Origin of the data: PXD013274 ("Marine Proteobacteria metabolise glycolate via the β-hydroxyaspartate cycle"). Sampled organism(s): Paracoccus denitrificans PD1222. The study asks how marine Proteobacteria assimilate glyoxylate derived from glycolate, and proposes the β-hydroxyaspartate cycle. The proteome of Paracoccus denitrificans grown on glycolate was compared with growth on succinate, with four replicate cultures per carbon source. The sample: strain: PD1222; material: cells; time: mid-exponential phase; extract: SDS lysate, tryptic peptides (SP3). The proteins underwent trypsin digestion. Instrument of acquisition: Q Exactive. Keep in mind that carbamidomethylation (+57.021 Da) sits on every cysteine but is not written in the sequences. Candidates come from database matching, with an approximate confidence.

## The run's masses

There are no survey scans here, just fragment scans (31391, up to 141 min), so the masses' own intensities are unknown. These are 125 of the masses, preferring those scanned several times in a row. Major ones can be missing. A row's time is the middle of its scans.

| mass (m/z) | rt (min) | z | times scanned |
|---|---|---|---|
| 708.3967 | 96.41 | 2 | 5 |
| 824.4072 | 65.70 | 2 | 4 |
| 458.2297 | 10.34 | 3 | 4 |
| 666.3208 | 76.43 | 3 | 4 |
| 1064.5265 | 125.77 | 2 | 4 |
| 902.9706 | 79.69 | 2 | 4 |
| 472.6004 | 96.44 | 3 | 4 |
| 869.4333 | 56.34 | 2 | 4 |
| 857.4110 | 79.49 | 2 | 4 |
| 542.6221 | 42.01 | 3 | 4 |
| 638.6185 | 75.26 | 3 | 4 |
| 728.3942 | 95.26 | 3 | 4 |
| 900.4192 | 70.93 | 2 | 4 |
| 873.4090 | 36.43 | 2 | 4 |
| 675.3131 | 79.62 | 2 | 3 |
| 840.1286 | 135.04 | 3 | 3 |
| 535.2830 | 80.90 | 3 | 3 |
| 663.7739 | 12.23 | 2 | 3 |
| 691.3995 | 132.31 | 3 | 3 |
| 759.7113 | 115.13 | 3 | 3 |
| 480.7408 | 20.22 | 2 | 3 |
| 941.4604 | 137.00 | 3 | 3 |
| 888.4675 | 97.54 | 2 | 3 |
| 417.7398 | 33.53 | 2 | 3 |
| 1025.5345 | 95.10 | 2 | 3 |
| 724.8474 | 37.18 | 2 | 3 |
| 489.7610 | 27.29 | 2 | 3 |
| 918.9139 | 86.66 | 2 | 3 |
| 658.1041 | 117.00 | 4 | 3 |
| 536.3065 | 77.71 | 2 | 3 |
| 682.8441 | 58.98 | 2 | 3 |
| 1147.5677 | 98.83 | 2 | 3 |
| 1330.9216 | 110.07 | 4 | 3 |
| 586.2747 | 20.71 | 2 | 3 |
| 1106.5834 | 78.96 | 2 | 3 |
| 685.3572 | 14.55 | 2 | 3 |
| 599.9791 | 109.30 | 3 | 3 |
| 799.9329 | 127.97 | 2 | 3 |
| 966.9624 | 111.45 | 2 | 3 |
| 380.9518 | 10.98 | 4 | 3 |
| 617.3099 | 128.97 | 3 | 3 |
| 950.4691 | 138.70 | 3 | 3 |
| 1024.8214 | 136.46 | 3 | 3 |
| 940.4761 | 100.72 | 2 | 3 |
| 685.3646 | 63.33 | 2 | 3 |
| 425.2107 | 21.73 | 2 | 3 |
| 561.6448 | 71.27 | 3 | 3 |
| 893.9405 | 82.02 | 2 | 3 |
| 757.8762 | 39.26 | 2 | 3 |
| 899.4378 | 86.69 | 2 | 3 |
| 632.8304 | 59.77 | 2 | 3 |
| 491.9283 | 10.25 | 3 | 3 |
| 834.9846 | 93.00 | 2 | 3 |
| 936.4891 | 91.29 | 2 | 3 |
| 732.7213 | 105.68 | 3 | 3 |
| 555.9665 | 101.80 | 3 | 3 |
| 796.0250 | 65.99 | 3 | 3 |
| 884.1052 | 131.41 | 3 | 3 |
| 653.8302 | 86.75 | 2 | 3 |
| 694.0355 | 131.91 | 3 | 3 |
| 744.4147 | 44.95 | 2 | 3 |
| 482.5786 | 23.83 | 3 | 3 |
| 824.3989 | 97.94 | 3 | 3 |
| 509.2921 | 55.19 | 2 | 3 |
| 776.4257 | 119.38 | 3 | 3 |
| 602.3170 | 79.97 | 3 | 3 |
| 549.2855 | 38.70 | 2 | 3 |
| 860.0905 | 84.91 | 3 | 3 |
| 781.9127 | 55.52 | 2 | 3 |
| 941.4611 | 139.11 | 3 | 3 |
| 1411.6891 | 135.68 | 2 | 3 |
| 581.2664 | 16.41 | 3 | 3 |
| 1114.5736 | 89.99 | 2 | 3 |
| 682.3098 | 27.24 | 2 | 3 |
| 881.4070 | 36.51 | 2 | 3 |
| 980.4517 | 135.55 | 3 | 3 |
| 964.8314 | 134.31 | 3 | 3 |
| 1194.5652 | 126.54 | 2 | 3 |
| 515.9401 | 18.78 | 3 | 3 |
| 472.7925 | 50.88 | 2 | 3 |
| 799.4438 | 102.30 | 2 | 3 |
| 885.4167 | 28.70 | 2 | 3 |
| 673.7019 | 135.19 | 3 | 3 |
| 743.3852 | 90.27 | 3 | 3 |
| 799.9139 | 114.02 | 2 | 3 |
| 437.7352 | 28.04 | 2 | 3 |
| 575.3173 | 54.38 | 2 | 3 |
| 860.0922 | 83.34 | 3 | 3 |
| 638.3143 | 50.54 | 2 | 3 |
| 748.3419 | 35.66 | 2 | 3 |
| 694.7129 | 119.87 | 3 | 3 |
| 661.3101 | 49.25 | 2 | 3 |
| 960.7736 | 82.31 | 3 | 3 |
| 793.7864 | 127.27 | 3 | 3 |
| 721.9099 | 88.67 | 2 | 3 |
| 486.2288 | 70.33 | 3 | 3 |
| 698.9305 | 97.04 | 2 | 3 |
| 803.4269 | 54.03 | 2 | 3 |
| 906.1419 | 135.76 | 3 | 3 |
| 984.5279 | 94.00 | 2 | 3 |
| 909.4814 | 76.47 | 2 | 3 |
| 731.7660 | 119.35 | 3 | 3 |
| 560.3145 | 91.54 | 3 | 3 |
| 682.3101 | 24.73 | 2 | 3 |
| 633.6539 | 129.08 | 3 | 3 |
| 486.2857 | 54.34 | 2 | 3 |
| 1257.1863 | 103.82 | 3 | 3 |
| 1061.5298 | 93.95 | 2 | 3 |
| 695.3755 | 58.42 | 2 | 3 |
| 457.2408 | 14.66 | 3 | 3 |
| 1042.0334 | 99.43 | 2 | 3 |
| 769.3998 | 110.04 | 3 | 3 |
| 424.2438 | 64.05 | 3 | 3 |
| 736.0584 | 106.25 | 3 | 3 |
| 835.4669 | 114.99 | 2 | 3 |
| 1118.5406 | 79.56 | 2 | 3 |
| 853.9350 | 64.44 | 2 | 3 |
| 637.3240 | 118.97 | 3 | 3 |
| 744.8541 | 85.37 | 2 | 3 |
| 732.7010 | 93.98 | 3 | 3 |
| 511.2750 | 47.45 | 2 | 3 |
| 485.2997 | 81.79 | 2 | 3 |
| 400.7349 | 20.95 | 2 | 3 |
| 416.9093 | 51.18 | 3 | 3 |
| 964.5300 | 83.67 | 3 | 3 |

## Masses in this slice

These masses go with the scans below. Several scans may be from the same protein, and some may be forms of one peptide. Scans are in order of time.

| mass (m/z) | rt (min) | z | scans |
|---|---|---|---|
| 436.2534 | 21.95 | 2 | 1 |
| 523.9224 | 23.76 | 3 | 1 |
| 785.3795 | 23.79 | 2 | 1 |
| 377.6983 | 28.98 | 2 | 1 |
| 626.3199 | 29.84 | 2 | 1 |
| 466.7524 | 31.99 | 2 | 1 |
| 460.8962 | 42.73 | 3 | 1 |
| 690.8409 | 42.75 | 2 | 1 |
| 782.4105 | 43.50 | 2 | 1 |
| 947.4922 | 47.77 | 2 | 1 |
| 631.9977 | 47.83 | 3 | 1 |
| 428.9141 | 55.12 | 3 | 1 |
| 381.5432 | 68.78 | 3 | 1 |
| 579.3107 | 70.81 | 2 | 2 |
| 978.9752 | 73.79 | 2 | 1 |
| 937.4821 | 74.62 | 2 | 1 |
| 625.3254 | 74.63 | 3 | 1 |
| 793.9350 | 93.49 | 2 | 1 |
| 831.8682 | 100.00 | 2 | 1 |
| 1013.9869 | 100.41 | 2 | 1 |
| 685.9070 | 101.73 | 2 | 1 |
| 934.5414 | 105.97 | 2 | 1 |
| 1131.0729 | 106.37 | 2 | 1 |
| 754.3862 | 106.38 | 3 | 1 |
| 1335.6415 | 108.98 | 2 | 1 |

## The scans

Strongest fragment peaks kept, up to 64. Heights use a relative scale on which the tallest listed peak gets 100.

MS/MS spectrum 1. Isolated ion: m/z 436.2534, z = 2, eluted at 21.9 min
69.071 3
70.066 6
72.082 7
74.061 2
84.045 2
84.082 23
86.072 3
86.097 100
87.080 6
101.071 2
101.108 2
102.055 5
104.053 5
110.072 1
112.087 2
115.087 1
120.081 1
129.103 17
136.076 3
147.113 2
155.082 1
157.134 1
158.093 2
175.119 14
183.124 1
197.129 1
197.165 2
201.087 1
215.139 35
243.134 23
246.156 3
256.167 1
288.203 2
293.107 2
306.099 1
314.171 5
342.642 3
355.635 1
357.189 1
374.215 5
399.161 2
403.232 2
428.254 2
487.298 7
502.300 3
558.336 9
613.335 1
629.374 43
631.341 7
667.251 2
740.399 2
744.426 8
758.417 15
Fragment assignments:
| m/z | ion |
|---|---|
| 175.119 | y1 +R |
| 246.156 | y2 +A |
| 374.215 | y3 +Q |
| 487.298 | y4 +I |
| 558.336 | y5 +A |
| 629.374 | y6 +A |
| 758.417 | y7 +E |
| 243.134 | b2 +IE |
| 314.171 | b3 +A |
| 158.093 | y1-NH3 |
| 357.189 | y3-NH3 |
| 740.399 | y7-H2O |
| 215.139 | a2 |
| 201.087 | int. EA |
| 256.167 | int. AAI |
| 84.045 | immonium E-H2O |
| 86.097 | immonium L/I |
| 101.071 | immonium Q |
| 102.055 | immonium E |
| 112.087 | immonium R-NH3 |
Call: IEAAIQAR - 99%
Another precursor seems to contribute: KLEVIDR [z=2] - y3 403.232, y4 502.300, y5 631.341, y6 744.426

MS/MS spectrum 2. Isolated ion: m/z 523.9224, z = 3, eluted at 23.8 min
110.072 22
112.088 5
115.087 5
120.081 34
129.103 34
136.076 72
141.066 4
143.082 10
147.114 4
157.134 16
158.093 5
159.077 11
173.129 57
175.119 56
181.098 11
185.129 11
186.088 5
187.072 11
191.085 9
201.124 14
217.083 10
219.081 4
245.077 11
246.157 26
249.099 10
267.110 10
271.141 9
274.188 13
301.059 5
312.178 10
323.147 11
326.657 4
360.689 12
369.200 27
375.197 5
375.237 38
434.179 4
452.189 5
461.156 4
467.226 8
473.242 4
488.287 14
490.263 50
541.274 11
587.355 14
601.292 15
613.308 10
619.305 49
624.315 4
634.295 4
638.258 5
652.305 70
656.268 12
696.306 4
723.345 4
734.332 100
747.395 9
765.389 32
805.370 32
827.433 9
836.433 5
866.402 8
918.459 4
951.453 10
Fragment assignments:
| m/z | ion |
|---|---|
| 175.119 | y1 +R |
| 274.188 | y2 +V |
| 375.237 | y3 +T |
| 490.263 | y4 +D |
| 619.305 | y5 +E |
| 734.332 | y6 +D |
| 805.370 | y7 +A |
| 918.459 | y8 +L |
| 201.124 | b2 +SI |
| 467.226 | b4 +EH |
| 652.305 | b6 +GQ |
| 326.657 | b6++ |
| 765.389 | b7 +L |
| 836.433 | b8 +A |
| 951.453 | b9 +D |
| 158.093 | y1-NH3 |
| 601.292 | y5-H2O |
| 634.295 | b6-H2O |
| 173.129 | a2 |
| 624.315 | a6 |
| 157.134 | int. LA-CO |
| 159.077 | int. AD-CO |
| 185.129 | int. LA |
| 186.088 | int. GQ |
| 187.072 | int. AD |
| 217.083 | int. DT |
| 245.077 | int. DE |
| 249.099 | int. EH-H2O |
| 267.110 | int. EH |
| 323.147 | int. HGQ |
| 452.189 | int. EHGQ |
| 461.156 | int. DEDT |
| 110.072 | immonium H |
| 112.088 | immonium R-NH3 |
Call: SIEHGQLADEDTVR - 99%

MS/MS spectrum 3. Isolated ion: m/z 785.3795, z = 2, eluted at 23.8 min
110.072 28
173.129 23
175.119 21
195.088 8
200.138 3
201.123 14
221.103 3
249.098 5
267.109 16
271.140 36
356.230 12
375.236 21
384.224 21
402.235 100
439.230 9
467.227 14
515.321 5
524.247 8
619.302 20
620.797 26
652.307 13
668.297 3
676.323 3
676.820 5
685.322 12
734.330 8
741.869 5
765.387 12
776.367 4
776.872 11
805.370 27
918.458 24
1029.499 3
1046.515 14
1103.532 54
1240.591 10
Same neutral mass as scan 2, in a different charge state and at about the same time. Recurring here: scan 2's b6, b7, y1, y3, y5, y6, y7 and y8.
Fragment assignments:
| m/z | ion |
|---|---|
| 175.119 | y1 +R |
| 375.236 | y3 +TV |
| 619.302 | y5 +ED |
| 734.330 | y6 +D |
| 805.370 | y7 +A |
| 918.458 | y8 +L |
| 1046.515 | y9 +Q |
| 1103.532 | y10 +G |
| 1240.591 | y11 +H |
| 620.797 | y11++ |
| 685.322 | y12++ +E |
| 741.869 | y13++ +I |
| 201.123 | b2 +SI |
| 467.227 | b4 +EH |
| 524.247 | b5 +G |
| 652.307 | b6 +Q |
| 765.387 | b7 +L |
| 1029.499 | y9-NH3 |
| 676.323 | y12-H2O++ |
| 173.129 | a2 |
| 439.230 | a4 |
| 776.367 | parent-H2O++ |
| 776.872 | parent-NH3++ |
| 195.088 | int. HG |
| 249.098 | int. EH-H2O |
| 267.109 | int. EH |
| 110.072 | immonium H |
Call: SIEHGQLADEDTVR - 99%

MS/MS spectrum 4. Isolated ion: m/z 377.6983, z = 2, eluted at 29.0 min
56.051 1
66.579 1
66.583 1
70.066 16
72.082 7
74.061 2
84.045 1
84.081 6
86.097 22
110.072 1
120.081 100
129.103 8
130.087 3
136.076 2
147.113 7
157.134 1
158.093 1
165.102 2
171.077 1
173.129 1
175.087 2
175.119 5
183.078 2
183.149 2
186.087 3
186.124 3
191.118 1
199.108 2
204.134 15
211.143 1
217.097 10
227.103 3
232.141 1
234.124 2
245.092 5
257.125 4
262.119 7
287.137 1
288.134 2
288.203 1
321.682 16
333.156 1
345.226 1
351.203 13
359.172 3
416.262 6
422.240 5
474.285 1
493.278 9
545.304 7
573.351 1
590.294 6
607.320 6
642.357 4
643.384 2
Fragment assignments:
| m/z | ion |
|---|---|
| 147.113 | y1 +K |
| 204.134 | y2 +G |
| 351.203 | y3 +F |
| 422.240 | y4 +A |
| 493.278 | y5 +A |
| 607.320 | y6 +N |
| 262.119 | b2 +FN |
| 333.156 | b3 +A |
| 129.103 | y1-H2O |
| 130.087 | y1-NH3 |
| 186.124 | y2-H2O |
| 590.294 | y6-NH3 |
| 245.092 | b2-NH3 |
| 234.124 | a2 |
| 158.093 | int. NA-CO |
| 186.087 | int. NA |
| 257.125 | int. NAA |
| 84.081 | immonium K-NH3 |
| 120.081 | immonium F |
Call: FNAAFGK - 99%

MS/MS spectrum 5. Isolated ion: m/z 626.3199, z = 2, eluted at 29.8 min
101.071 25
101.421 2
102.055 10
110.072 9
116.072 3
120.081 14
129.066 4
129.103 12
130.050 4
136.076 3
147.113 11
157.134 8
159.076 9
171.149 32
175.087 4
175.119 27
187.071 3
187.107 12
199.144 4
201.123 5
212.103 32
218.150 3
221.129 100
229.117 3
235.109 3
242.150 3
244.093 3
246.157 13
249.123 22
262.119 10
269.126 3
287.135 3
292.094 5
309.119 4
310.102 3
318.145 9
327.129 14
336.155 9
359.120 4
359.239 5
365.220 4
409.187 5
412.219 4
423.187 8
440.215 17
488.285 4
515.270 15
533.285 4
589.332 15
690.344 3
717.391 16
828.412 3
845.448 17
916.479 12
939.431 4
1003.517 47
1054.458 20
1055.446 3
Fragment assignments:
| m/z | ion |
|---|---|
| 175.119 | y1 +R |
| 246.157 | y2 +A |
| 359.239 | y3 +I |
| 488.285 | y4 +E |
| 589.332 | y5 +T |
| 717.391 | y6 +Q |
| 845.448 | y7 +Q |
| 916.479 | y8 +A |
| 1003.517 | y9 +S |
| 249.123 | b2 +TF |
| 336.155 | b3 +S |
| 828.412 | y7-NH3 |
| 318.145 | b3-H2O |
| 221.129 | a2 |
| 159.076 | int. SA |
| 235.109 | int. FS |
| 269.126 | int. SAQ-H2O |
| 287.135 | int. SAQ |
| 101.071 | immonium Q |
| 102.055 | immonium E |
| 120.081 | immonium F |
Call: TFSAQQTEIAR - 99%

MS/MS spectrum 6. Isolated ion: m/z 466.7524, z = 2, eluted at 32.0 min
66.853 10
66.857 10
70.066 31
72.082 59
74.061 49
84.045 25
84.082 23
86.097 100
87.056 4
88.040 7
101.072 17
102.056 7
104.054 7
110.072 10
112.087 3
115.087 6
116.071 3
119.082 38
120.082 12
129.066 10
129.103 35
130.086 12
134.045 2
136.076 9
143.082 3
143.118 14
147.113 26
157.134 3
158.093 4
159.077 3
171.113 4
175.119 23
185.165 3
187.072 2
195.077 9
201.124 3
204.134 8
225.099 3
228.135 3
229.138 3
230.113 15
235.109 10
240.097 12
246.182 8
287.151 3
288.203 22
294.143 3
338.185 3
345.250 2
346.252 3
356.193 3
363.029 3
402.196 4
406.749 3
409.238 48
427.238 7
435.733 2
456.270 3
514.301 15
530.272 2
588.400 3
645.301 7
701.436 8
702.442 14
Fragment assignments: -
Call: no confident match

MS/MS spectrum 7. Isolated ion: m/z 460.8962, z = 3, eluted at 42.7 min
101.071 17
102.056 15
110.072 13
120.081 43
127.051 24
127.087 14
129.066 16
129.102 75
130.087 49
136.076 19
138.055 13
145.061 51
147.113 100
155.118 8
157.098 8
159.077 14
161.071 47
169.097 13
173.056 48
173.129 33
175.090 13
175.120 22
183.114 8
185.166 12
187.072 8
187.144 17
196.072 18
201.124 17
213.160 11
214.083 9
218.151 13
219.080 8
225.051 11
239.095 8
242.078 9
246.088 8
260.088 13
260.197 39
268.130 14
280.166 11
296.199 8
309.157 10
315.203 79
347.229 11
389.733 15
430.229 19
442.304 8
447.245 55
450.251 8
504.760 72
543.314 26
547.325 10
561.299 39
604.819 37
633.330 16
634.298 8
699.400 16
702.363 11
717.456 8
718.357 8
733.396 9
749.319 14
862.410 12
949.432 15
Fragment assignments:
| m/z | ion |
|---|---|
| 147.113 | y1 +K |
| 260.197 | y2 +I |
| 389.733 | y6++ |
| 447.245 | y7++ +D |
| 504.760 | y8++ +D |
| 561.299 | y9++ +L |
| 604.819 | y10++ +S |
| 633.330 | y11++ +G |
| 173.056 | b2 +DG |
| 260.088 | b3 +S |
| 129.102 | y1-H2O |
| 130.087 | y1-NH3 |
| 242.078 | b3-H2O |
| 145.061 | a2 |
| 173.129 | int. SL-CO |
| 183.114 | int. SL-H2O |
| 201.124 | int. SL |
| 120.081 | immonium F |
Call: DGSLDDRFTNIK - 99%

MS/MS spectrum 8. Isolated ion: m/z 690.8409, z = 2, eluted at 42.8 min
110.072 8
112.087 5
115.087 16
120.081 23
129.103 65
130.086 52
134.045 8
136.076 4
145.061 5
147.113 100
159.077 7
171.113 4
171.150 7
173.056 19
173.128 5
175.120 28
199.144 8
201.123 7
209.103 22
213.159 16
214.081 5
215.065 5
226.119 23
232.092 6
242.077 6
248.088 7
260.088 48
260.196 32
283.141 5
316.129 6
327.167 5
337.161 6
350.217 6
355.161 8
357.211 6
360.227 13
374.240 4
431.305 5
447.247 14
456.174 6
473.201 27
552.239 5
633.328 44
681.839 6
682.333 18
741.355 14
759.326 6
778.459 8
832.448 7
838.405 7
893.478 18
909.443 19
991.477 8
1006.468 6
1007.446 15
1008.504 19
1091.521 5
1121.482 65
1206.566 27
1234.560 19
The same neutral mass as scan 7, in a different charge state and at about the same time. Shared peaks include scan 7's b2, b3, y1, y2, y7++ and y11++.
Fragment assignments:
| m/z | ion |
|---|---|
| 147.113 | y1 +K |
| 260.196 | y2 +I |
| 374.240 | y3 +N |
| 778.459 | y6 +RFT |
| 893.478 | y7 +D |
| 447.247 | y7++ |
| 1008.504 | y8 +D |
| 633.328 | y11++ +GSL |
| 173.056 | b2 +DG |
| 260.088 | b3 +S |
| 759.326 | b7 |
| 1007.446 | b9 +FT |
| 1121.482 | b10 +N |
| 1234.560 | b11 +I |
| 129.103 | y1-H2O |
| 130.086 | y1-NH3 |
| 357.211 | y3-NH3 |
| 991.477 | y8-NH3 |
| 242.077 | b3-H2O |
| 355.161 | b4-H2O |
| 552.239 | b10-H2O++ |
| 145.061 | a2 |
| 232.092 | a3 |
| 681.839 | parent-H2O++ |
| 682.333 | parent-NH3++ |
| 173.128 | int. SL-CO |
| 201.123 | int. SL |
| 112.087 | immonium R-NH3 |
| 120.081 | immonium F |
Call: DGSLDDRFTNIK - 99%

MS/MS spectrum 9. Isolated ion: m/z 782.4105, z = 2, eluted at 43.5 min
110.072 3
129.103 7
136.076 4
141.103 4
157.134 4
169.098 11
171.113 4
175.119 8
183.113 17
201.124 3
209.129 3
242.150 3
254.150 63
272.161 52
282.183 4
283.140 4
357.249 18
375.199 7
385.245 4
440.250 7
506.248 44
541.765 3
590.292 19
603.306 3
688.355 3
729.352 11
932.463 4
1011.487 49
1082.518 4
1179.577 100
Fragment assignments:
| m/z | ion |
|---|---|
| 175.119 | y1 +R |
| 375.199 | y3 +AE |
| 729.352 | y7 |
| 1011.487 | y10 +PGQ |
| 506.248 | y10++ |
| 1082.518 | y11 +A |
| 541.765 | y11++ |
| 1179.577 | y12 +P |
| 590.292 | y12++ |
| 201.124 | b2 +IS |
| 272.161 | b3 +A |
| 385.245 | b4 +L |
| 183.113 | b2-H2O |
| 254.150 | b3-H2O |
| 357.249 | a4 |
| 141.103 | int. PA-CO |
| 169.098 | int. PA |
| 282.183 | int. ALP |
| 283.140 | int. PGQ |
Call: ISALPAPGQGPAEAER - 99%

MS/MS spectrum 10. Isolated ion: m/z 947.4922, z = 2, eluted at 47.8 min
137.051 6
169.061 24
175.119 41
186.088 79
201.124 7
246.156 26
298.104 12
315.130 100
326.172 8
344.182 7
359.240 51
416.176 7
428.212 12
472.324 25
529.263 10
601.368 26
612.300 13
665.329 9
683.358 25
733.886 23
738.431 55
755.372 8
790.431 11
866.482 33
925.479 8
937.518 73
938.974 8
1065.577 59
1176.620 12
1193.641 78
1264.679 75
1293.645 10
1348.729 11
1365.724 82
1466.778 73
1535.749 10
Fragment assignments:
| m/z | ion |
|---|---|
| 175.119 | y1 +R |
| 246.156 | y2 +A |
| 359.240 | y3 +L |
| 472.324 | y4 +I |
| 601.368 | y5 +E |
| 738.431 | y6 +H |
| 866.482 | y7 +Q |
| 937.518 | y8 +A |
| 1065.577 | y9 +Q |
| 1193.641 | y10 +Q |
| 1264.679 | y11 +A |
| 1365.724 | y12 +T |
| 683.358 | y12++ |
| 1466.778 | y13 +T |
| 733.886 | y13++ |
| 790.431 | y14++ +L |
| 186.088 | b2 +GQ |
| 315.130 | b3 +E |
| 428.212 | b4 +L |
| 529.263 | b5 +T |
| 1535.749 | b14 |
| 1176.620 | y10-NH3 |
| 169.061 | b2-NH3 |
| 298.104 | b3-NH3 |
| 612.300 | b6-H2O |
| 938.974 | parent-NH3++ |
| 326.172 | int. ELT-H2O |
| 344.182 | int. ELT |
Call: GQELTTAQQAQHEILAR - 99%

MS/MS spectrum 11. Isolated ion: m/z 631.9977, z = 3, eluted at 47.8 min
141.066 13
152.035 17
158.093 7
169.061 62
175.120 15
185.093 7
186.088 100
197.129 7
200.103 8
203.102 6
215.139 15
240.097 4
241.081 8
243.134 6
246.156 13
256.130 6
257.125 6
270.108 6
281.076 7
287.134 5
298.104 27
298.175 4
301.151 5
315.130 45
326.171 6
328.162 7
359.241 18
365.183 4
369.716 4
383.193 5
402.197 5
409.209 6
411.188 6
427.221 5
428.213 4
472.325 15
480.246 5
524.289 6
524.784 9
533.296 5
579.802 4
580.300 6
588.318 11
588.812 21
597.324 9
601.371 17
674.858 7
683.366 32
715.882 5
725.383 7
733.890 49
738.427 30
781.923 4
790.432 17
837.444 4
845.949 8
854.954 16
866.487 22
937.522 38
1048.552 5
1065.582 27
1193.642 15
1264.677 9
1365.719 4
Same neutral mass as scan 10, in a different charge state and at about the same time. Shared peaks include that scan's y8, y9, y10, y11, y12, y12++, y13++ and y14++.
Fragment assignments:
| m/z | ion |
|---|---|
| 175.120 | y1 +R |
| 246.156 | y2 +A |
| 359.241 | y3 +L |
| 472.325 | y4 +I |
| 601.371 | y5 +E |
| 738.427 | y6 +H |
| 369.716 | y6++ |
| 866.487 | y7 +Q |
| 937.522 | y8 +A |
| 1065.582 | y9 +Q |
| 533.296 | y9++ |
| 1193.642 | y10 +Q |
| 597.324 | y10++ |
| 1264.677 | y11 +A |
| 1365.719 | y12 +T |
| 683.366 | y12++ |
| 733.890 | y13++ +T |
| 790.432 | y14++ +L |
| 854.954 | y15++ +E |
| 186.088 | b2 +GQ |
| 315.130 | b3 +E |
| 428.213 | b4 +L |
| 1048.552 | y9-NH3 |
| 524.289 | y9-H2O++ |
| 524.784 | y9-NH3++ |
| 588.318 | y10-H2O++ |
| 588.812 | y10-NH3++ |
| 674.858 | y12-NH3++ |
| 725.383 | y13-NH3++ |
| 781.923 | y14-NH3++ |
| 845.949 | y15-H2O++ |
| 169.061 | b2-NH3 |
| 298.104 | b3-NH3 |
| 411.188 | b4-NH3 |
| 158.093 | a2 |
| 287.134 | a3 |
| 185.093 | int. TT-H2O |
| 197.129 | int. LT-H2O |
| 200.103 | int. AQ |
| 203.102 | int. TT |
| 215.139 | int. LT |
| 243.134 | int. EL |
| 257.125 | int. QQ |
| 301.151 | int. TAQ |
| 328.162 | int. AQQ |
| 402.197 | int. TTAQ |
Call: GQELTTAQQAQHEILAR - 99%

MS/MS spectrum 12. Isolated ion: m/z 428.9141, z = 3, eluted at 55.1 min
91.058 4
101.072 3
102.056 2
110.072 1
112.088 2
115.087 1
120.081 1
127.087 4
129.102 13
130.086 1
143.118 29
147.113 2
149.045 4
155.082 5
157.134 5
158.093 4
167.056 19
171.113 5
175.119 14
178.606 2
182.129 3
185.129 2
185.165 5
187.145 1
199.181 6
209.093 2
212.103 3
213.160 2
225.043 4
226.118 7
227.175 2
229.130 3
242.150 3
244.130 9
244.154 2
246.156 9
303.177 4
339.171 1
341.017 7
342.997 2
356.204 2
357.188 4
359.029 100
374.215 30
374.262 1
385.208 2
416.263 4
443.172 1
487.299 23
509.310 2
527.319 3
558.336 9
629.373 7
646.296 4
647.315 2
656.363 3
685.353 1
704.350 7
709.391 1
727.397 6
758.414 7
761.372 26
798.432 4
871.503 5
Relative to scan 1, this peptide measures about 413.23 Da heavier. Shared peaks include that scan's y1, y2, y3, y4, y5, y6 and y7. Shifted by that mass: scan 1's b2 to 656.363 (b6 here), b3 to 727.397 (b7 here).
Fragment assignments:
| m/z | ion |
|---|---|
| 175.119 | y1 +R |
| 246.156 | y2 +A |
| 374.215 | y3 +Q |
| 487.299 | y4 +I |
| 244.154 | y4++ |
| 558.336 | y5 +A |
| 629.373 | y6 +A |
| 758.414 | y7 +E |
| 871.503 | y8 +I |
| 171.113 | b2 +GL |
| 527.319 | b5 +DKI |
| 656.363 | b6 +E |
| 727.397 | b7 +A |
| 798.432 | b8 +A |
| 158.093 | y1-NH3 |
| 229.130 | y2-NH3 |
| 356.204 | y3-H2O |
| 357.188 | y3-NH3 |
| 509.310 | b5-H2O |
| 709.391 | b7-H2O |
| 143.118 | a2 |
| 385.208 | int. IEAA |
| 101.072 | immonium Q |
| 102.056 | immonium E |
| 112.088 | immonium R-NH3 |
Call: GLDKIEAAIQAR - 99%

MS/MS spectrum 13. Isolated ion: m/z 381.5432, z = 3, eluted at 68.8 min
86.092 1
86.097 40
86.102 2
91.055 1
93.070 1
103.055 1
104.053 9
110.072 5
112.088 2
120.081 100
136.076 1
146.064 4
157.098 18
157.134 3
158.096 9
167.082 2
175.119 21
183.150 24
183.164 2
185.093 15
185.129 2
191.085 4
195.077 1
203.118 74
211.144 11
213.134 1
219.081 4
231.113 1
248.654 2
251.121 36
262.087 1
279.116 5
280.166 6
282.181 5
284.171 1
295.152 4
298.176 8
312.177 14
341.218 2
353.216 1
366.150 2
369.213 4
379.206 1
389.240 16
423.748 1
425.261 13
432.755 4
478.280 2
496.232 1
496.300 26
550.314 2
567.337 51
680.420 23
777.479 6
Fragment assignments:
| m/z | ion |
|---|---|
| 175.119 | y1 +R |
| 312.177 | y2 +H |
| 425.261 | y3 +L |
| 213.134 | y3++ |
| 496.300 | y4 +A |
| 248.654 | y4++ |
| 567.337 | y5 +A |
| 284.171 | y5++ |
| 680.420 | y6 +L |
| 777.479 | y7 +P |
| 389.240 | y7++ |
| 432.755 | y8++ +S |
| 279.116 | b2 +FM |
| 366.150 | b3 +S |
| 295.152 | y2-NH3 |
| 550.314 | y5-NH3 |
| 423.748 | y8-H2O++ |
| 251.121 | a2 |
| 157.098 | int. SP-CO |
| 157.134 | int. LA-CO |
| 167.082 | int. SP-H2O |
| 183.150 | int. PL-CO |
| 185.093 | int. SP |
| 185.129 | int. LA |
| 191.085 | int. MS-CO |
| 211.144 | int. PL |
| 219.081 | int. MS |
| 280.166 | int. SPL-H2O |
| 282.181 | int. PLA |
| 298.176 | int. SPL |
| 353.216 | int. PLAA |
| 369.213 | int. SPLA |
| 86.097 | immonium L/I |
| 104.053 | immonium M |
| 110.072 | immonium H |
| 112.088 | immonium R-NH3 |
| 120.081 | immonium F |
Call: FMSPLAALHR - 99%

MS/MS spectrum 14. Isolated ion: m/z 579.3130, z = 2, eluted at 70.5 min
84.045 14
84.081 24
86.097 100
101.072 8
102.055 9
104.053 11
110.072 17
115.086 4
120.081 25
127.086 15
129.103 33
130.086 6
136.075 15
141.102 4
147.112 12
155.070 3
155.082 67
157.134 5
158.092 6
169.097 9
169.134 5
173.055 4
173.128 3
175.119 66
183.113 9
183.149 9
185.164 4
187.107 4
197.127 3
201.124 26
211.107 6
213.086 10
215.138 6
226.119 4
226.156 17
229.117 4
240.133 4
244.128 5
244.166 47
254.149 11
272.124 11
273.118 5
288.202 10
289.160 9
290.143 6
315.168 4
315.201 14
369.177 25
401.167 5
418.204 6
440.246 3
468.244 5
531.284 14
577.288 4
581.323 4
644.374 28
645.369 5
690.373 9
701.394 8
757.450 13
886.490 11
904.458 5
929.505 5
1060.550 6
Fragment assignments:
| m/z | ion |
|---|---|
| 175.119 | y1 +R |
| 289.160 | y3 +GG |
| 418.204 | y4 +E |
| 531.284 | y5 +I |
| 644.374 | y6 +L |
| 757.450 | y7 +I |
| 886.490 | y8 +E |
| 173.055 | b2 +DG |
| 272.124 | b3 +V |
| 401.167 | b4 +E |
| 158.092 | y1-NH3 |
| 244.128 | a3 |
| 84.045 | immonium E-H2O |
| 86.097 | immonium L/I |
| 102.055 | immonium E |
Call: DGVEILIEGGR - 99%

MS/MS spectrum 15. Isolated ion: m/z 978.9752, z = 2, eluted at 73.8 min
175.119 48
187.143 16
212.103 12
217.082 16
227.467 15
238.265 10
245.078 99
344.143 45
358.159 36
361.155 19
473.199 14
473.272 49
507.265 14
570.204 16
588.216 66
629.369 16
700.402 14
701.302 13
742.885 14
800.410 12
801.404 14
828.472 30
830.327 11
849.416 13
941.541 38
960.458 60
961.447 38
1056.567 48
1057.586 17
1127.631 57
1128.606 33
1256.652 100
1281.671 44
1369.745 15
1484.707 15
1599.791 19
Fragment assignments:
| m/z | ion |
|---|---|
| 473.272 | y4 |
| 629.369 | y5 +R |
| 700.402 | y6 +A |
| 828.472 | y7 +Q |
| 941.541 | y8 +L |
| 1056.567 | y9 +D |
| 1127.631 | y10 +A |
| 1256.652 | y11 +E |
| 1369.745 | y12 +I |
| 742.885 | y13++ +D |
| 1599.791 | y14 +D |
| 800.410 | y14++ |
| 245.078 | b2 +DE |
| 358.159 | b3 +I |
| 588.216 | b5 +DD |
| 701.302 | b6 +I |
| 830.327 | b7 +E |
| 1484.707 | b13 |
| 570.204 | b5-H2O |
| 217.082 | a2 |
| 344.143 | int. IDD |
Call: DEIDDIEADLQARPQTK - 99%

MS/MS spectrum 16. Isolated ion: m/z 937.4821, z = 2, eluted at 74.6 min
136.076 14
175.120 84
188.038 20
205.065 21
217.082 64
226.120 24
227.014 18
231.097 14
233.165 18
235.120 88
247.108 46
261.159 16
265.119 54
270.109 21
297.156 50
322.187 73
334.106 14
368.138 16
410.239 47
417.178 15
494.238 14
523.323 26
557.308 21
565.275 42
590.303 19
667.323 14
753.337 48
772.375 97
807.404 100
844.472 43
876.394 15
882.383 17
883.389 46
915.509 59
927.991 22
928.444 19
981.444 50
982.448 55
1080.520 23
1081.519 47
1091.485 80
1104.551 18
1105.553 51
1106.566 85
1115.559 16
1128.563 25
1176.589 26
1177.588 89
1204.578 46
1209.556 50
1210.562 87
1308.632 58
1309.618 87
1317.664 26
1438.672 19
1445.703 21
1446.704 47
Fragment assignments:
| m/z | ion |
|---|---|
| 175.120 | y1 +R |
| 322.187 | y2 +F |
| 494.238 | y4 +GD |
| 876.394 | y8 |
| 1091.485 | y10 +SQ |
| 1204.578 | y11 +I |
| 1317.664 | y12 +I |
| 1445.703 | y14 +GA |
| 807.404 | y16++ +PA |
| 261.159 | b2 +IF |
| 557.308 | b6 |
| 233.165 | a2 |
| 226.120 | int. PAG |
| 297.156 | int. PAGA |
| 410.239 | int. PAGAI |
| 523.323 | int. PAGAII |
Call: IFPAGAIISQTSGHGDFR - 99%
Another precursor seems to contribute: GM[Oxidation]ETEVEVVEGMQFDR [z=2] - b2 205.065, b3 334.106, y4 565.275, y6 753.337, y8 981.444, y9 1080.520, y10 1209.556, y11 1308.632

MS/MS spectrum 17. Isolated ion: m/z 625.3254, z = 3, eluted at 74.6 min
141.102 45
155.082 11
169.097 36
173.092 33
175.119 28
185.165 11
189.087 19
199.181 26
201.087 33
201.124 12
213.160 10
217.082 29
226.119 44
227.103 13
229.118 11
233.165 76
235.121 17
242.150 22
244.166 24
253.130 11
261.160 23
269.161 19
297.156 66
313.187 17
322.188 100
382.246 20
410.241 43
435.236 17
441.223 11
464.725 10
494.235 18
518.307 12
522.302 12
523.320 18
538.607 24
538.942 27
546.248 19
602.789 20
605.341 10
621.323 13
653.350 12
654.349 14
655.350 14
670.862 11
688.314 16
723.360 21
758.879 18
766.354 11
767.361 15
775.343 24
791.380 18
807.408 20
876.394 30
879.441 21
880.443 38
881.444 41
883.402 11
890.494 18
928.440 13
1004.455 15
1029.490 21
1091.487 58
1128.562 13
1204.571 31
Same neutral mass as scan 16, in a different charge state and at about the same time. The peaks in common include scan 16's b2, y1, y2, y4, y8, y10, y11 and y16++.
Fragment assignments:
| m/z | ion |
|---|---|
| 175.119 | y1 +R |
| 322.188 | y2 +F |
| 494.235 | y4 +GD |
| 688.314 | y6 +GH |
| 775.343 | y7 +S |
| 876.394 | y8 +T |
| 1004.455 | y9 +Q |
| 1091.487 | y10 +S |
| 546.248 | y10++ |
| 1204.571 | y11 +I |
| 602.789 | y11++ |
| 723.360 | y14++ +GAI |
| 758.879 | y15++ +A |
| 807.408 | y16++ +P |
| 538.607 | y16+++ |
| 261.160 | b2 +IF |
| 233.165 | a2 |
| 226.119 | int. PAG |
| 242.150 | int. GAI |
| 297.156 | int. PAGA |
| 313.187 | int. AGAI |
| 410.241 | int. PAGAI |
| 523.320 | int. PAGAII |
| 538.942 | y16+++ isotope |
Call: IFPAGAIISQTSGHGDFR - 99%

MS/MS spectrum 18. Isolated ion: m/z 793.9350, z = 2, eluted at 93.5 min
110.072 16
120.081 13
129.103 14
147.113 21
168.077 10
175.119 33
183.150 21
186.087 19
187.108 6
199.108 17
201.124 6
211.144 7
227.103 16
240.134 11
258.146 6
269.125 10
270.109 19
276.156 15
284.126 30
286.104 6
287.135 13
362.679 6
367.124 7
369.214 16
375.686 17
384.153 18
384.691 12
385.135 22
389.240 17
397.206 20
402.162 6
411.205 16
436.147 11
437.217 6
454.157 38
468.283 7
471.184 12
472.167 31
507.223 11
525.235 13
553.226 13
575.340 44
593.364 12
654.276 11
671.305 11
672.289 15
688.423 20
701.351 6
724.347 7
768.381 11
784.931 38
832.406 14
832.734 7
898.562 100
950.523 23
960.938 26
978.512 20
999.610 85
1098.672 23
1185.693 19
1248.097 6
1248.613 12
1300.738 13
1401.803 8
Fragment assignments:
| m/z | ion |
|---|---|
| 147.113 | y1 +K |
| 276.156 | y2 +E |
| 389.240 | y3 +L |
| 575.340 | y5 +SV |
| 688.423 | y6 +I |
| 898.562 | y8 +PI |
| 999.610 | y9 +T |
| 1098.672 | y10 +V |
| 593.364 | y11++ +S |
| 1300.738 | y12 +D |
| 186.087 | b2 +QG |
| 287.135 | b3 +T |
| 402.162 | b4 +D |
| 129.103 | y1-H2O |
| 258.146 | y2-H2O |
| 168.077 | b2-H2O |
| 269.125 | b3-H2O |
| 270.109 | b3-NH3 |
| 384.153 | b4-H2O |
| 385.135 | b4-NH3 |
| 471.184 | b5-H2O |
| 472.167 | b5-NH3 |
| 671.305 | b7-H2O |
| 672.289 | b7-NH3 |
| 784.931 | parent-H2O++ |
| 183.150 | int. PI-CO |
| 187.108 | int. SV |
| 199.108 | int. TP |
| 201.124 | int. VT |
| 211.144 | int. PI |
Call: QGTDSVTPIISVLEK - 99%

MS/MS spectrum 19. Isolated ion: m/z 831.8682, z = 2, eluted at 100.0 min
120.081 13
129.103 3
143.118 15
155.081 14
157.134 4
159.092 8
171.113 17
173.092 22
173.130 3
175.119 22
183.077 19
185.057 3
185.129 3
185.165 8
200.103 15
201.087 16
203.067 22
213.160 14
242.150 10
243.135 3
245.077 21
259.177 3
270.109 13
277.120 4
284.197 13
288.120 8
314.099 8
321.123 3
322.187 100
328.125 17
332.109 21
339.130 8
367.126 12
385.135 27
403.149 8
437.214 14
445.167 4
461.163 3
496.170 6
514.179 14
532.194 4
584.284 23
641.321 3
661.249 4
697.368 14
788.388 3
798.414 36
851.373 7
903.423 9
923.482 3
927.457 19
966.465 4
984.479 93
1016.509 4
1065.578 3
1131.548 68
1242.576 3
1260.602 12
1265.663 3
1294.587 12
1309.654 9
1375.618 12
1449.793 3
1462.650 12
Fragment assignments:
| m/z | ion |
|---|---|
| 175.119 | y1 +R |
| 322.187 | y2 +F |
| 437.214 | y3 +D |
| 584.284 | y4 +F |
| 697.368 | y5 +I |
| 798.414 | y6 +T |
| 927.457 | y7 +E |
| 984.479 | y8 +G |
| 1131.548 | y9 +F |
| 1260.602 | y10 +E |
| 1375.618 | y11 +D |
| 1462.650 | y12 +S |
| 201.087 | b2 +EA |
| 288.120 | b3 +S |
| 403.149 | b4 +D |
| 532.194 | b5 +E |
| 966.465 | y8-H2O |
| 1242.576 | y10-H2O |
| 183.077 | b2-H2O |
| 270.109 | b3-H2O |
| 385.135 | b4-H2O |
| 514.179 | b5-H2O |
| 661.249 | b6-H2O |
| 173.092 | a2 |
| 185.057 | int. SD-H2O |
| 203.067 | int. SD |
| 245.077 | int. DE |
| 277.120 | int. EF |
| 314.099 | int. SDE-H2O |
| 332.109 | int. SDE |
| 120.081 | immonium F |
Call: EASDEFGETIFDFR - 99%

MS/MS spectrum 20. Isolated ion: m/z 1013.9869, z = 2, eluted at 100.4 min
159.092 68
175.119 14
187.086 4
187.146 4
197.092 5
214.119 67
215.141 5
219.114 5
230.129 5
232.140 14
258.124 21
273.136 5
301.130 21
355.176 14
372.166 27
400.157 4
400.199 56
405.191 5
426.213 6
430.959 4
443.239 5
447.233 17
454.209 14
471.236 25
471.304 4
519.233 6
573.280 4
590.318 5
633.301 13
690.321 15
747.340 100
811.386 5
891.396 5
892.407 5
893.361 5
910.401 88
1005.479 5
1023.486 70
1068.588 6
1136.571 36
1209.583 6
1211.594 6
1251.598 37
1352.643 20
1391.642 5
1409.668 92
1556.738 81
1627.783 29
Fragment assignments:
| m/z | ion |
|---|---|
| 175.119 | y1 +R |
| 232.140 | y2 +G |
| 447.233 | y4 +SQ |
| 633.301 | y6 +GE |
| 690.321 | y7 +G |
| 747.340 | y8 +G |
| 910.401 | y9 +Y |
| 1023.486 | y10 +L |
| 1136.571 | y11 +I |
| 1251.598 | y12 +D |
| 1352.643 | y13 +T |
| 1409.668 | y14 +G |
| 1556.738 | y15 +F |
| 1627.783 | y16 +A |
| 214.119 | b2 +VN |
| 400.199 | b3 +W |
| 471.236 | b4 +A |
| 891.396 | b8 |
| 197.092 | b2-NH3 |
| 454.209 | b4-NH3 |
| 443.239 | a4 |
| 1005.479 | parent-NH3++ |
| 219.114 | int. AF |
| 230.129 | int. WA-CO |
| 258.124 | int. WA |
| 273.136 | int. NW-CO |
| 301.130 | int. NW |
| 372.166 | int. NWA |
| 405.191 | int. WAF |
| 519.233 | int. NWAF |
| 159.092 | immonium W |
| 892.407 | b8 isotope |
Call: VNWAFGTDILYGGGESQGR - 99%

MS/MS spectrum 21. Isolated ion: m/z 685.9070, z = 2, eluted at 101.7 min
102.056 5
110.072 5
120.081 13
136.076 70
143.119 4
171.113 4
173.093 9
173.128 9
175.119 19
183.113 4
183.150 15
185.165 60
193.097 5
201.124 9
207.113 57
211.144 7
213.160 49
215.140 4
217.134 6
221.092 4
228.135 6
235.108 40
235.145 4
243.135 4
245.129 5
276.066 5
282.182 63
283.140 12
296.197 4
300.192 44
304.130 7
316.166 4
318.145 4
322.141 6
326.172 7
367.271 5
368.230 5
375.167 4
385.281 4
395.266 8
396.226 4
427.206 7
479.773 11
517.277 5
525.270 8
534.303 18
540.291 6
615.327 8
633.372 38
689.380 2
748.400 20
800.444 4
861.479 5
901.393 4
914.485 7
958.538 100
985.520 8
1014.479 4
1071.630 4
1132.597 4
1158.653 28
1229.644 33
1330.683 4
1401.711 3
Fragment assignments:
| m/z | ion |
|---|---|
| 175.119 | y1 +R |
| 534.303 | y4 +PVY |
| 633.372 | y5 +V |
| 748.400 | y6 +D |
| 861.479 | y7 +I |
| 958.538 | y8 +P |
| 479.773 | y8++ |
| 1071.630 | y9 +L |
| 1158.653 | y10 +S |
| 213.160 | b2 +VI |
| 300.192 | b3 +S |
| 517.277 | y4-NH3 |
| 282.182 | b3-H2O |
| 395.266 | b4-H2O |
| 185.165 | a2 |
| 173.128 | int. IS-CO |
| 183.113 | int. IS-H2O |
| 183.150 | int. LP-CO |
| 201.124 | int. IS |
| 211.144 | int. LP |
| 296.197 | int. VPV |
| 326.172 | int. PID |
| 136.076 | immonium Y |
Call: VISLPIDVPVYR - 99%

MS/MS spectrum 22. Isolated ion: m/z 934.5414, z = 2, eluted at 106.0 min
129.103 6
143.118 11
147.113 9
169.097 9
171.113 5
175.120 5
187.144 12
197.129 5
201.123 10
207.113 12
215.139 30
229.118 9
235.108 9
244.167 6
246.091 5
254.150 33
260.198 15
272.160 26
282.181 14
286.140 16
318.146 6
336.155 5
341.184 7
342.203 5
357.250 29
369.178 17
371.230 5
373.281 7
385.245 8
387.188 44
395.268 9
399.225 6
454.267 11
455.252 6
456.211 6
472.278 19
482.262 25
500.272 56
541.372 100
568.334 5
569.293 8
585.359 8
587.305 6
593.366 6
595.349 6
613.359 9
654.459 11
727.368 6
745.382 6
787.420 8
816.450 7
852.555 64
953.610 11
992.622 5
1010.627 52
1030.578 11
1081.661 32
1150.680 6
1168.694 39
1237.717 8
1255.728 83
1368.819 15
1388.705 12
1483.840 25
Fragment assignments:
| m/z | ion |
|---|---|
| 147.113 | y1 +K |
| 260.198 | y2 +L |
| 373.281 | y3 +I |
| 541.372 | y5 +PA |
| 654.459 | y6 +L |
| 852.555 | y8 +PT |
| 953.610 | y9 +T |
| 1010.627 | y10 +G |
| 1081.661 | y11 +A |
| 1168.694 | y12 +S |
| 1255.728 | y13 +S |
| 1368.819 | y14 +I |
| 1483.840 | y15 +D |
| 215.139 | b2 +IT |
| 272.160 | b3 +G |
| 385.245 | b4 +I |
| 500.272 | b5 +D |
| 613.359 | b6 +I |
| 787.420 | b8 +SS |
| 129.103 | y1-H2O |
| 992.622 | y10-H2O |
| 1150.680 | y12-H2O |
| 1237.717 | y13-H2O |
| 197.129 | b2-H2O |
| 254.150 | b3-H2O |
| 482.262 | b5-H2O |
| 595.349 | b6-H2O |
| 187.144 | a2 |
| 244.167 | a3 |
| 357.250 | a4 |
| 472.278 | a5 |
| 585.359 | a6 |
| 143.118 | int. GI-CO |
| 169.097 | int. PA |
| 171.113 | int. GI |
| 201.123 | int. IS |
| 229.118 | int. ID |
| 282.181 | int. LPA |
| 286.140 | int. GID |
| 342.203 | int. IDI |
| 387.188 | int. TGID |
| 395.268 | int. LPAI |
| 399.225 | int. GIDI |
| 593.366 | int. PTLPAI |
Call: ITGIDISSAGTPTLPAILK - 99%

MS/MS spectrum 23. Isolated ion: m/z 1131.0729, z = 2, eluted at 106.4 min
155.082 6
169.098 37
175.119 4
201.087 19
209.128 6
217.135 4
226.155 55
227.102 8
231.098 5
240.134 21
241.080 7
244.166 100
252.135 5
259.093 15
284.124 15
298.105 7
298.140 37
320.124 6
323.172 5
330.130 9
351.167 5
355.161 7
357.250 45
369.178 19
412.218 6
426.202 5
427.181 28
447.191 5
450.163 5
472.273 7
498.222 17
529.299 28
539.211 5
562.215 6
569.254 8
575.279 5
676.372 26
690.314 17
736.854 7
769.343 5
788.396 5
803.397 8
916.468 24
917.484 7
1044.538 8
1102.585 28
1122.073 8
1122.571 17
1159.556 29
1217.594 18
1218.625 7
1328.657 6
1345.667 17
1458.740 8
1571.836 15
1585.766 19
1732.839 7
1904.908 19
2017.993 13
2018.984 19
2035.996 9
Fragment assignments:
| m/z | ion |
|---|---|
| 244.166 | y2 +PK |
| 357.250 | y3 +L |
| 472.273 | y4 +D |
| 529.299 | y5 +G |
| 676.372 | y6 +F |
| 1102.585 | y10 |
| 1217.594 | y11 +D |
| 1345.667 | y12 +Q |
| 1458.740 | y13 +L |
| 1571.836 | y14 +L |
| 2035.996 | y18 |
| 226.155 | b2 +KP |
| 412.218 | b4 +GE |
| 575.279 | b5 +Y |
| 690.314 | b6 +D |
| 803.397 | b7 +L |
| 916.468 | b8 +L |
| 1044.538 | b9 +Q |
| 1159.556 | b10 +D |
| 736.854 | b13++ +GQQ |
| 1585.766 | b14 +I |
| 1732.839 | b15 +F |
| 1904.908 | b17 +GD |
| 2017.993 | b18 +L |
| 1328.657 | y12-NH3 |
| 2018.984 | y18-NH3 |
| 209.128 | b2-NH3 |
| 1122.073 | parent-H2O++ |
| 1122.571 | parent-NH3++ |
| 155.082 | int. PG |
| 284.124 | int. PGE |
| 320.124 | int. FGD |
| 562.215 | int. PGEYD |
Call: KPGEYDLLQDGQQIFGDLPK - 98%

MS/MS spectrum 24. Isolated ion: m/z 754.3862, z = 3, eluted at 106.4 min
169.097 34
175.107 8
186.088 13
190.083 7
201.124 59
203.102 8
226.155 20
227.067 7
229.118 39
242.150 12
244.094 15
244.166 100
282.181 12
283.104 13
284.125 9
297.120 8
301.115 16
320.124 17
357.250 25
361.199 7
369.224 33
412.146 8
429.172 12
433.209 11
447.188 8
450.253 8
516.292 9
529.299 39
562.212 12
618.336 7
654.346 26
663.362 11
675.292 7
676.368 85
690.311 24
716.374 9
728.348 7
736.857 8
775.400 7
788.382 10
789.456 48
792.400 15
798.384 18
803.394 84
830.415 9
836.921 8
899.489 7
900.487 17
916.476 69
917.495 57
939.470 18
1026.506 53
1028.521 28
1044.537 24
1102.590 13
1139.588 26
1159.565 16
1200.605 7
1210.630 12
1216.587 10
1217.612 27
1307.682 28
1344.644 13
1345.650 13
Same neutral mass as scan 23, in a different charge state and at about the same time. Recurring here: scan 23's b10, b13++, y2, y3, y5, y6, y10 and y11.
Fragment assignments:
| m/z | ion |
|---|---|
| 244.166 | y2 +PK |
| 357.250 | y3 +L |
| 529.299 | y5 +GD |
| 676.368 | y6 +F |
| 789.456 | y7 +I |
| 1102.590 | y10 +GQQ |
| 1217.612 | y11 +D |
| 226.155 | b2 +KP |
| 690.311 | b6 |
| 803.394 | b7 +L |
| 916.476 | b8 +L |
| 1044.537 | b9 +Q |
| 1159.565 | b10 +D |
| 1216.587 | b11 +G |
| 1344.644 | b12 +Q |
| 736.857 | b13++ +Q |
| 900.487 | y8-NH3 |
| 450.253 | y8-H2O++ |
| 728.348 | b13-NH3++ |
| 775.400 | a7 |
| 186.088 | int. GQ |
| 201.124 | int. DL-CO |
| 229.118 | int. DL |
| 242.150 | int. LQ |
| 244.094 | int. QD |
| 284.125 | int. PGE |
| 301.115 | int. QDG |
| 320.124 | int. FGD |
| 429.172 | int. QDGQ |
| 433.209 | int. IFGD |
| 447.188 | int. PGEY |
| 562.212 | int. PGEYD |
| 1345.650 | b12 isotope |
Call: KPGEYDLLQDGQQIFGDLPK - 99%

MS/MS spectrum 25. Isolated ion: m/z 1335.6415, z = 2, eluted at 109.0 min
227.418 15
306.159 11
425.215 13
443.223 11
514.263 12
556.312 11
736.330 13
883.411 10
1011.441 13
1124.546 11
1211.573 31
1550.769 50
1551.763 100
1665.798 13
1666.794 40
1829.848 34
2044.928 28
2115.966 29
Fragment assignments:
| m/z | ion |
|---|---|
| 306.159 | y2 +MR |
| 736.330 | y6 |
| 883.411 | y7 +F |
| 1011.441 | y8 +Q |
| 1124.546 | y9 +L |
| 1211.573 | y10 +S |
| 1550.769 | y13 +PLE |
| 1665.798 | y14 +D |
| 556.312 | b7 |
Call: ITAGGGVASQYDPLESLQFTEAEMR - 90%

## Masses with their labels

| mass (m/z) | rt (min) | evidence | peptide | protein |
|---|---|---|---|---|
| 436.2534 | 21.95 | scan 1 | IEAAIQAR | ParB/Sulfiredoxin domain-containing protein (A1B8R2) |
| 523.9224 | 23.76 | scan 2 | SIEHGQLADEDTVR | Amidohydrolase (A1B812) |
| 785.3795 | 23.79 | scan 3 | SIEHGQLADEDTVR | Amidohydrolase (A1B812) |
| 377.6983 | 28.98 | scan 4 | FNAAFGK | ParB/Sulfiredoxin domain-containing protein (A1B8R2) |
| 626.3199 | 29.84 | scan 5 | TFSAQQTEIAR | ParB/Sulfiredoxin domain-containing protein (A1B8R2) |
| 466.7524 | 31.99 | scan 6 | unassigned | - |
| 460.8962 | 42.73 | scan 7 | DGSLDDRFTNIK | ParB/Sulfiredoxin domain-containing protein (A1B8R2) |
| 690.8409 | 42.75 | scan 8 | DGSLDDRFTNIK | ParB/Sulfiredoxin domain-containing protein (A1B8R2) |
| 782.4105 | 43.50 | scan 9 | ISALPAPGQGPAEAER | Amidohydrolase (A1B812) |
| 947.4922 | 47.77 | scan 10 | GQELTTAQQAQHEILAR | ParB/Sulfiredoxin domain-containing protein (A1B8R2) |
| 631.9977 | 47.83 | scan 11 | GQELTTAQQAQHEILAR | ParB/Sulfiredoxin domain-containing protein (A1B8R2) |
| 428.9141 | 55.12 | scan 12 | GLDKIEAAIQAR | ParB/Sulfiredoxin domain-containing protein (A1B8R2) |
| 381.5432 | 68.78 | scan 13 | FMSPLAALHR | Amidohydrolase (A1B812) |
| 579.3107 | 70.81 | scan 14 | DGVEILIEGGR | Amidohydrolase (A1B812) |
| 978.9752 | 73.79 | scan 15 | DEIDDIEADLQARPQTK | ParB/Sulfiredoxin domain-containing protein (A1B8R2) |
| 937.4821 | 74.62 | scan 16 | IFPAGAIISQTSGHGDFR | Amidohydrolase (A1B812) |
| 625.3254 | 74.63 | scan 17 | IFPAGAIISQTSGHGDFR | Amidohydrolase (A1B812) |
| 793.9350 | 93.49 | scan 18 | QGTDSVTPIISVLEK | ParB/Sulfiredoxin domain-containing protein (A1B8R2) |
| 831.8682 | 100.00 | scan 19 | EASDEFGETIFDFR | ParB/Sulfiredoxin domain-containing protein (A1B8R2) |
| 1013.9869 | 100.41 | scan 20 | VNWAFGTDILYGGGESQGR | Amidohydrolase (A1B812) |
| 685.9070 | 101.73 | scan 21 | VISLPIDVPVYR | ParB/Sulfiredoxin domain-containing protein (A1B8R2) |
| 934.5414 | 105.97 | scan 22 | ITGIDISSAGTPTLPAILK | ParB/Sulfiredoxin domain-containing protein (A1B8R2) |
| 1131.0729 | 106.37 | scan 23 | KPGEYDLLQDGQQIFGDLPK | ParB/Sulfiredoxin domain-containing protein (A1B8R2) |
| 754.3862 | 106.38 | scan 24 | KPGEYDLLQDGQQIFGDLPK | ParB/Sulfiredoxin domain-containing protein (A1B8R2) |
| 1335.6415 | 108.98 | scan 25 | ITAGGGVASQYDPLESLQFTEAEMR | Amidohydrolase (A1B812) |

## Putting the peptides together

- Scans 1, 4, 5, 7, 8, 10, 11, 12, 15, 18, 19, 21, 22, 23 and 24: 12 peptides of ParB/Sulfiredoxin domain-containing protein (Pden_3840, A1B8R2). These scans cover residues 22-35, 43-54, 60-70, 81-97, 101-115, 148-159, 170-186, 242-261, 295-301, 394-412 and 420-431 of its 443 residues.
- Scans 2, 3, 9, 13, 14, 16, 17, 20 and 25: 7 peptides of Amidohydrolase (Pden_3588, A1B812). These scans cover residues 88-114, 194-211, 259-283, 316-329, 380-398 and 406-415 of its 482 residues.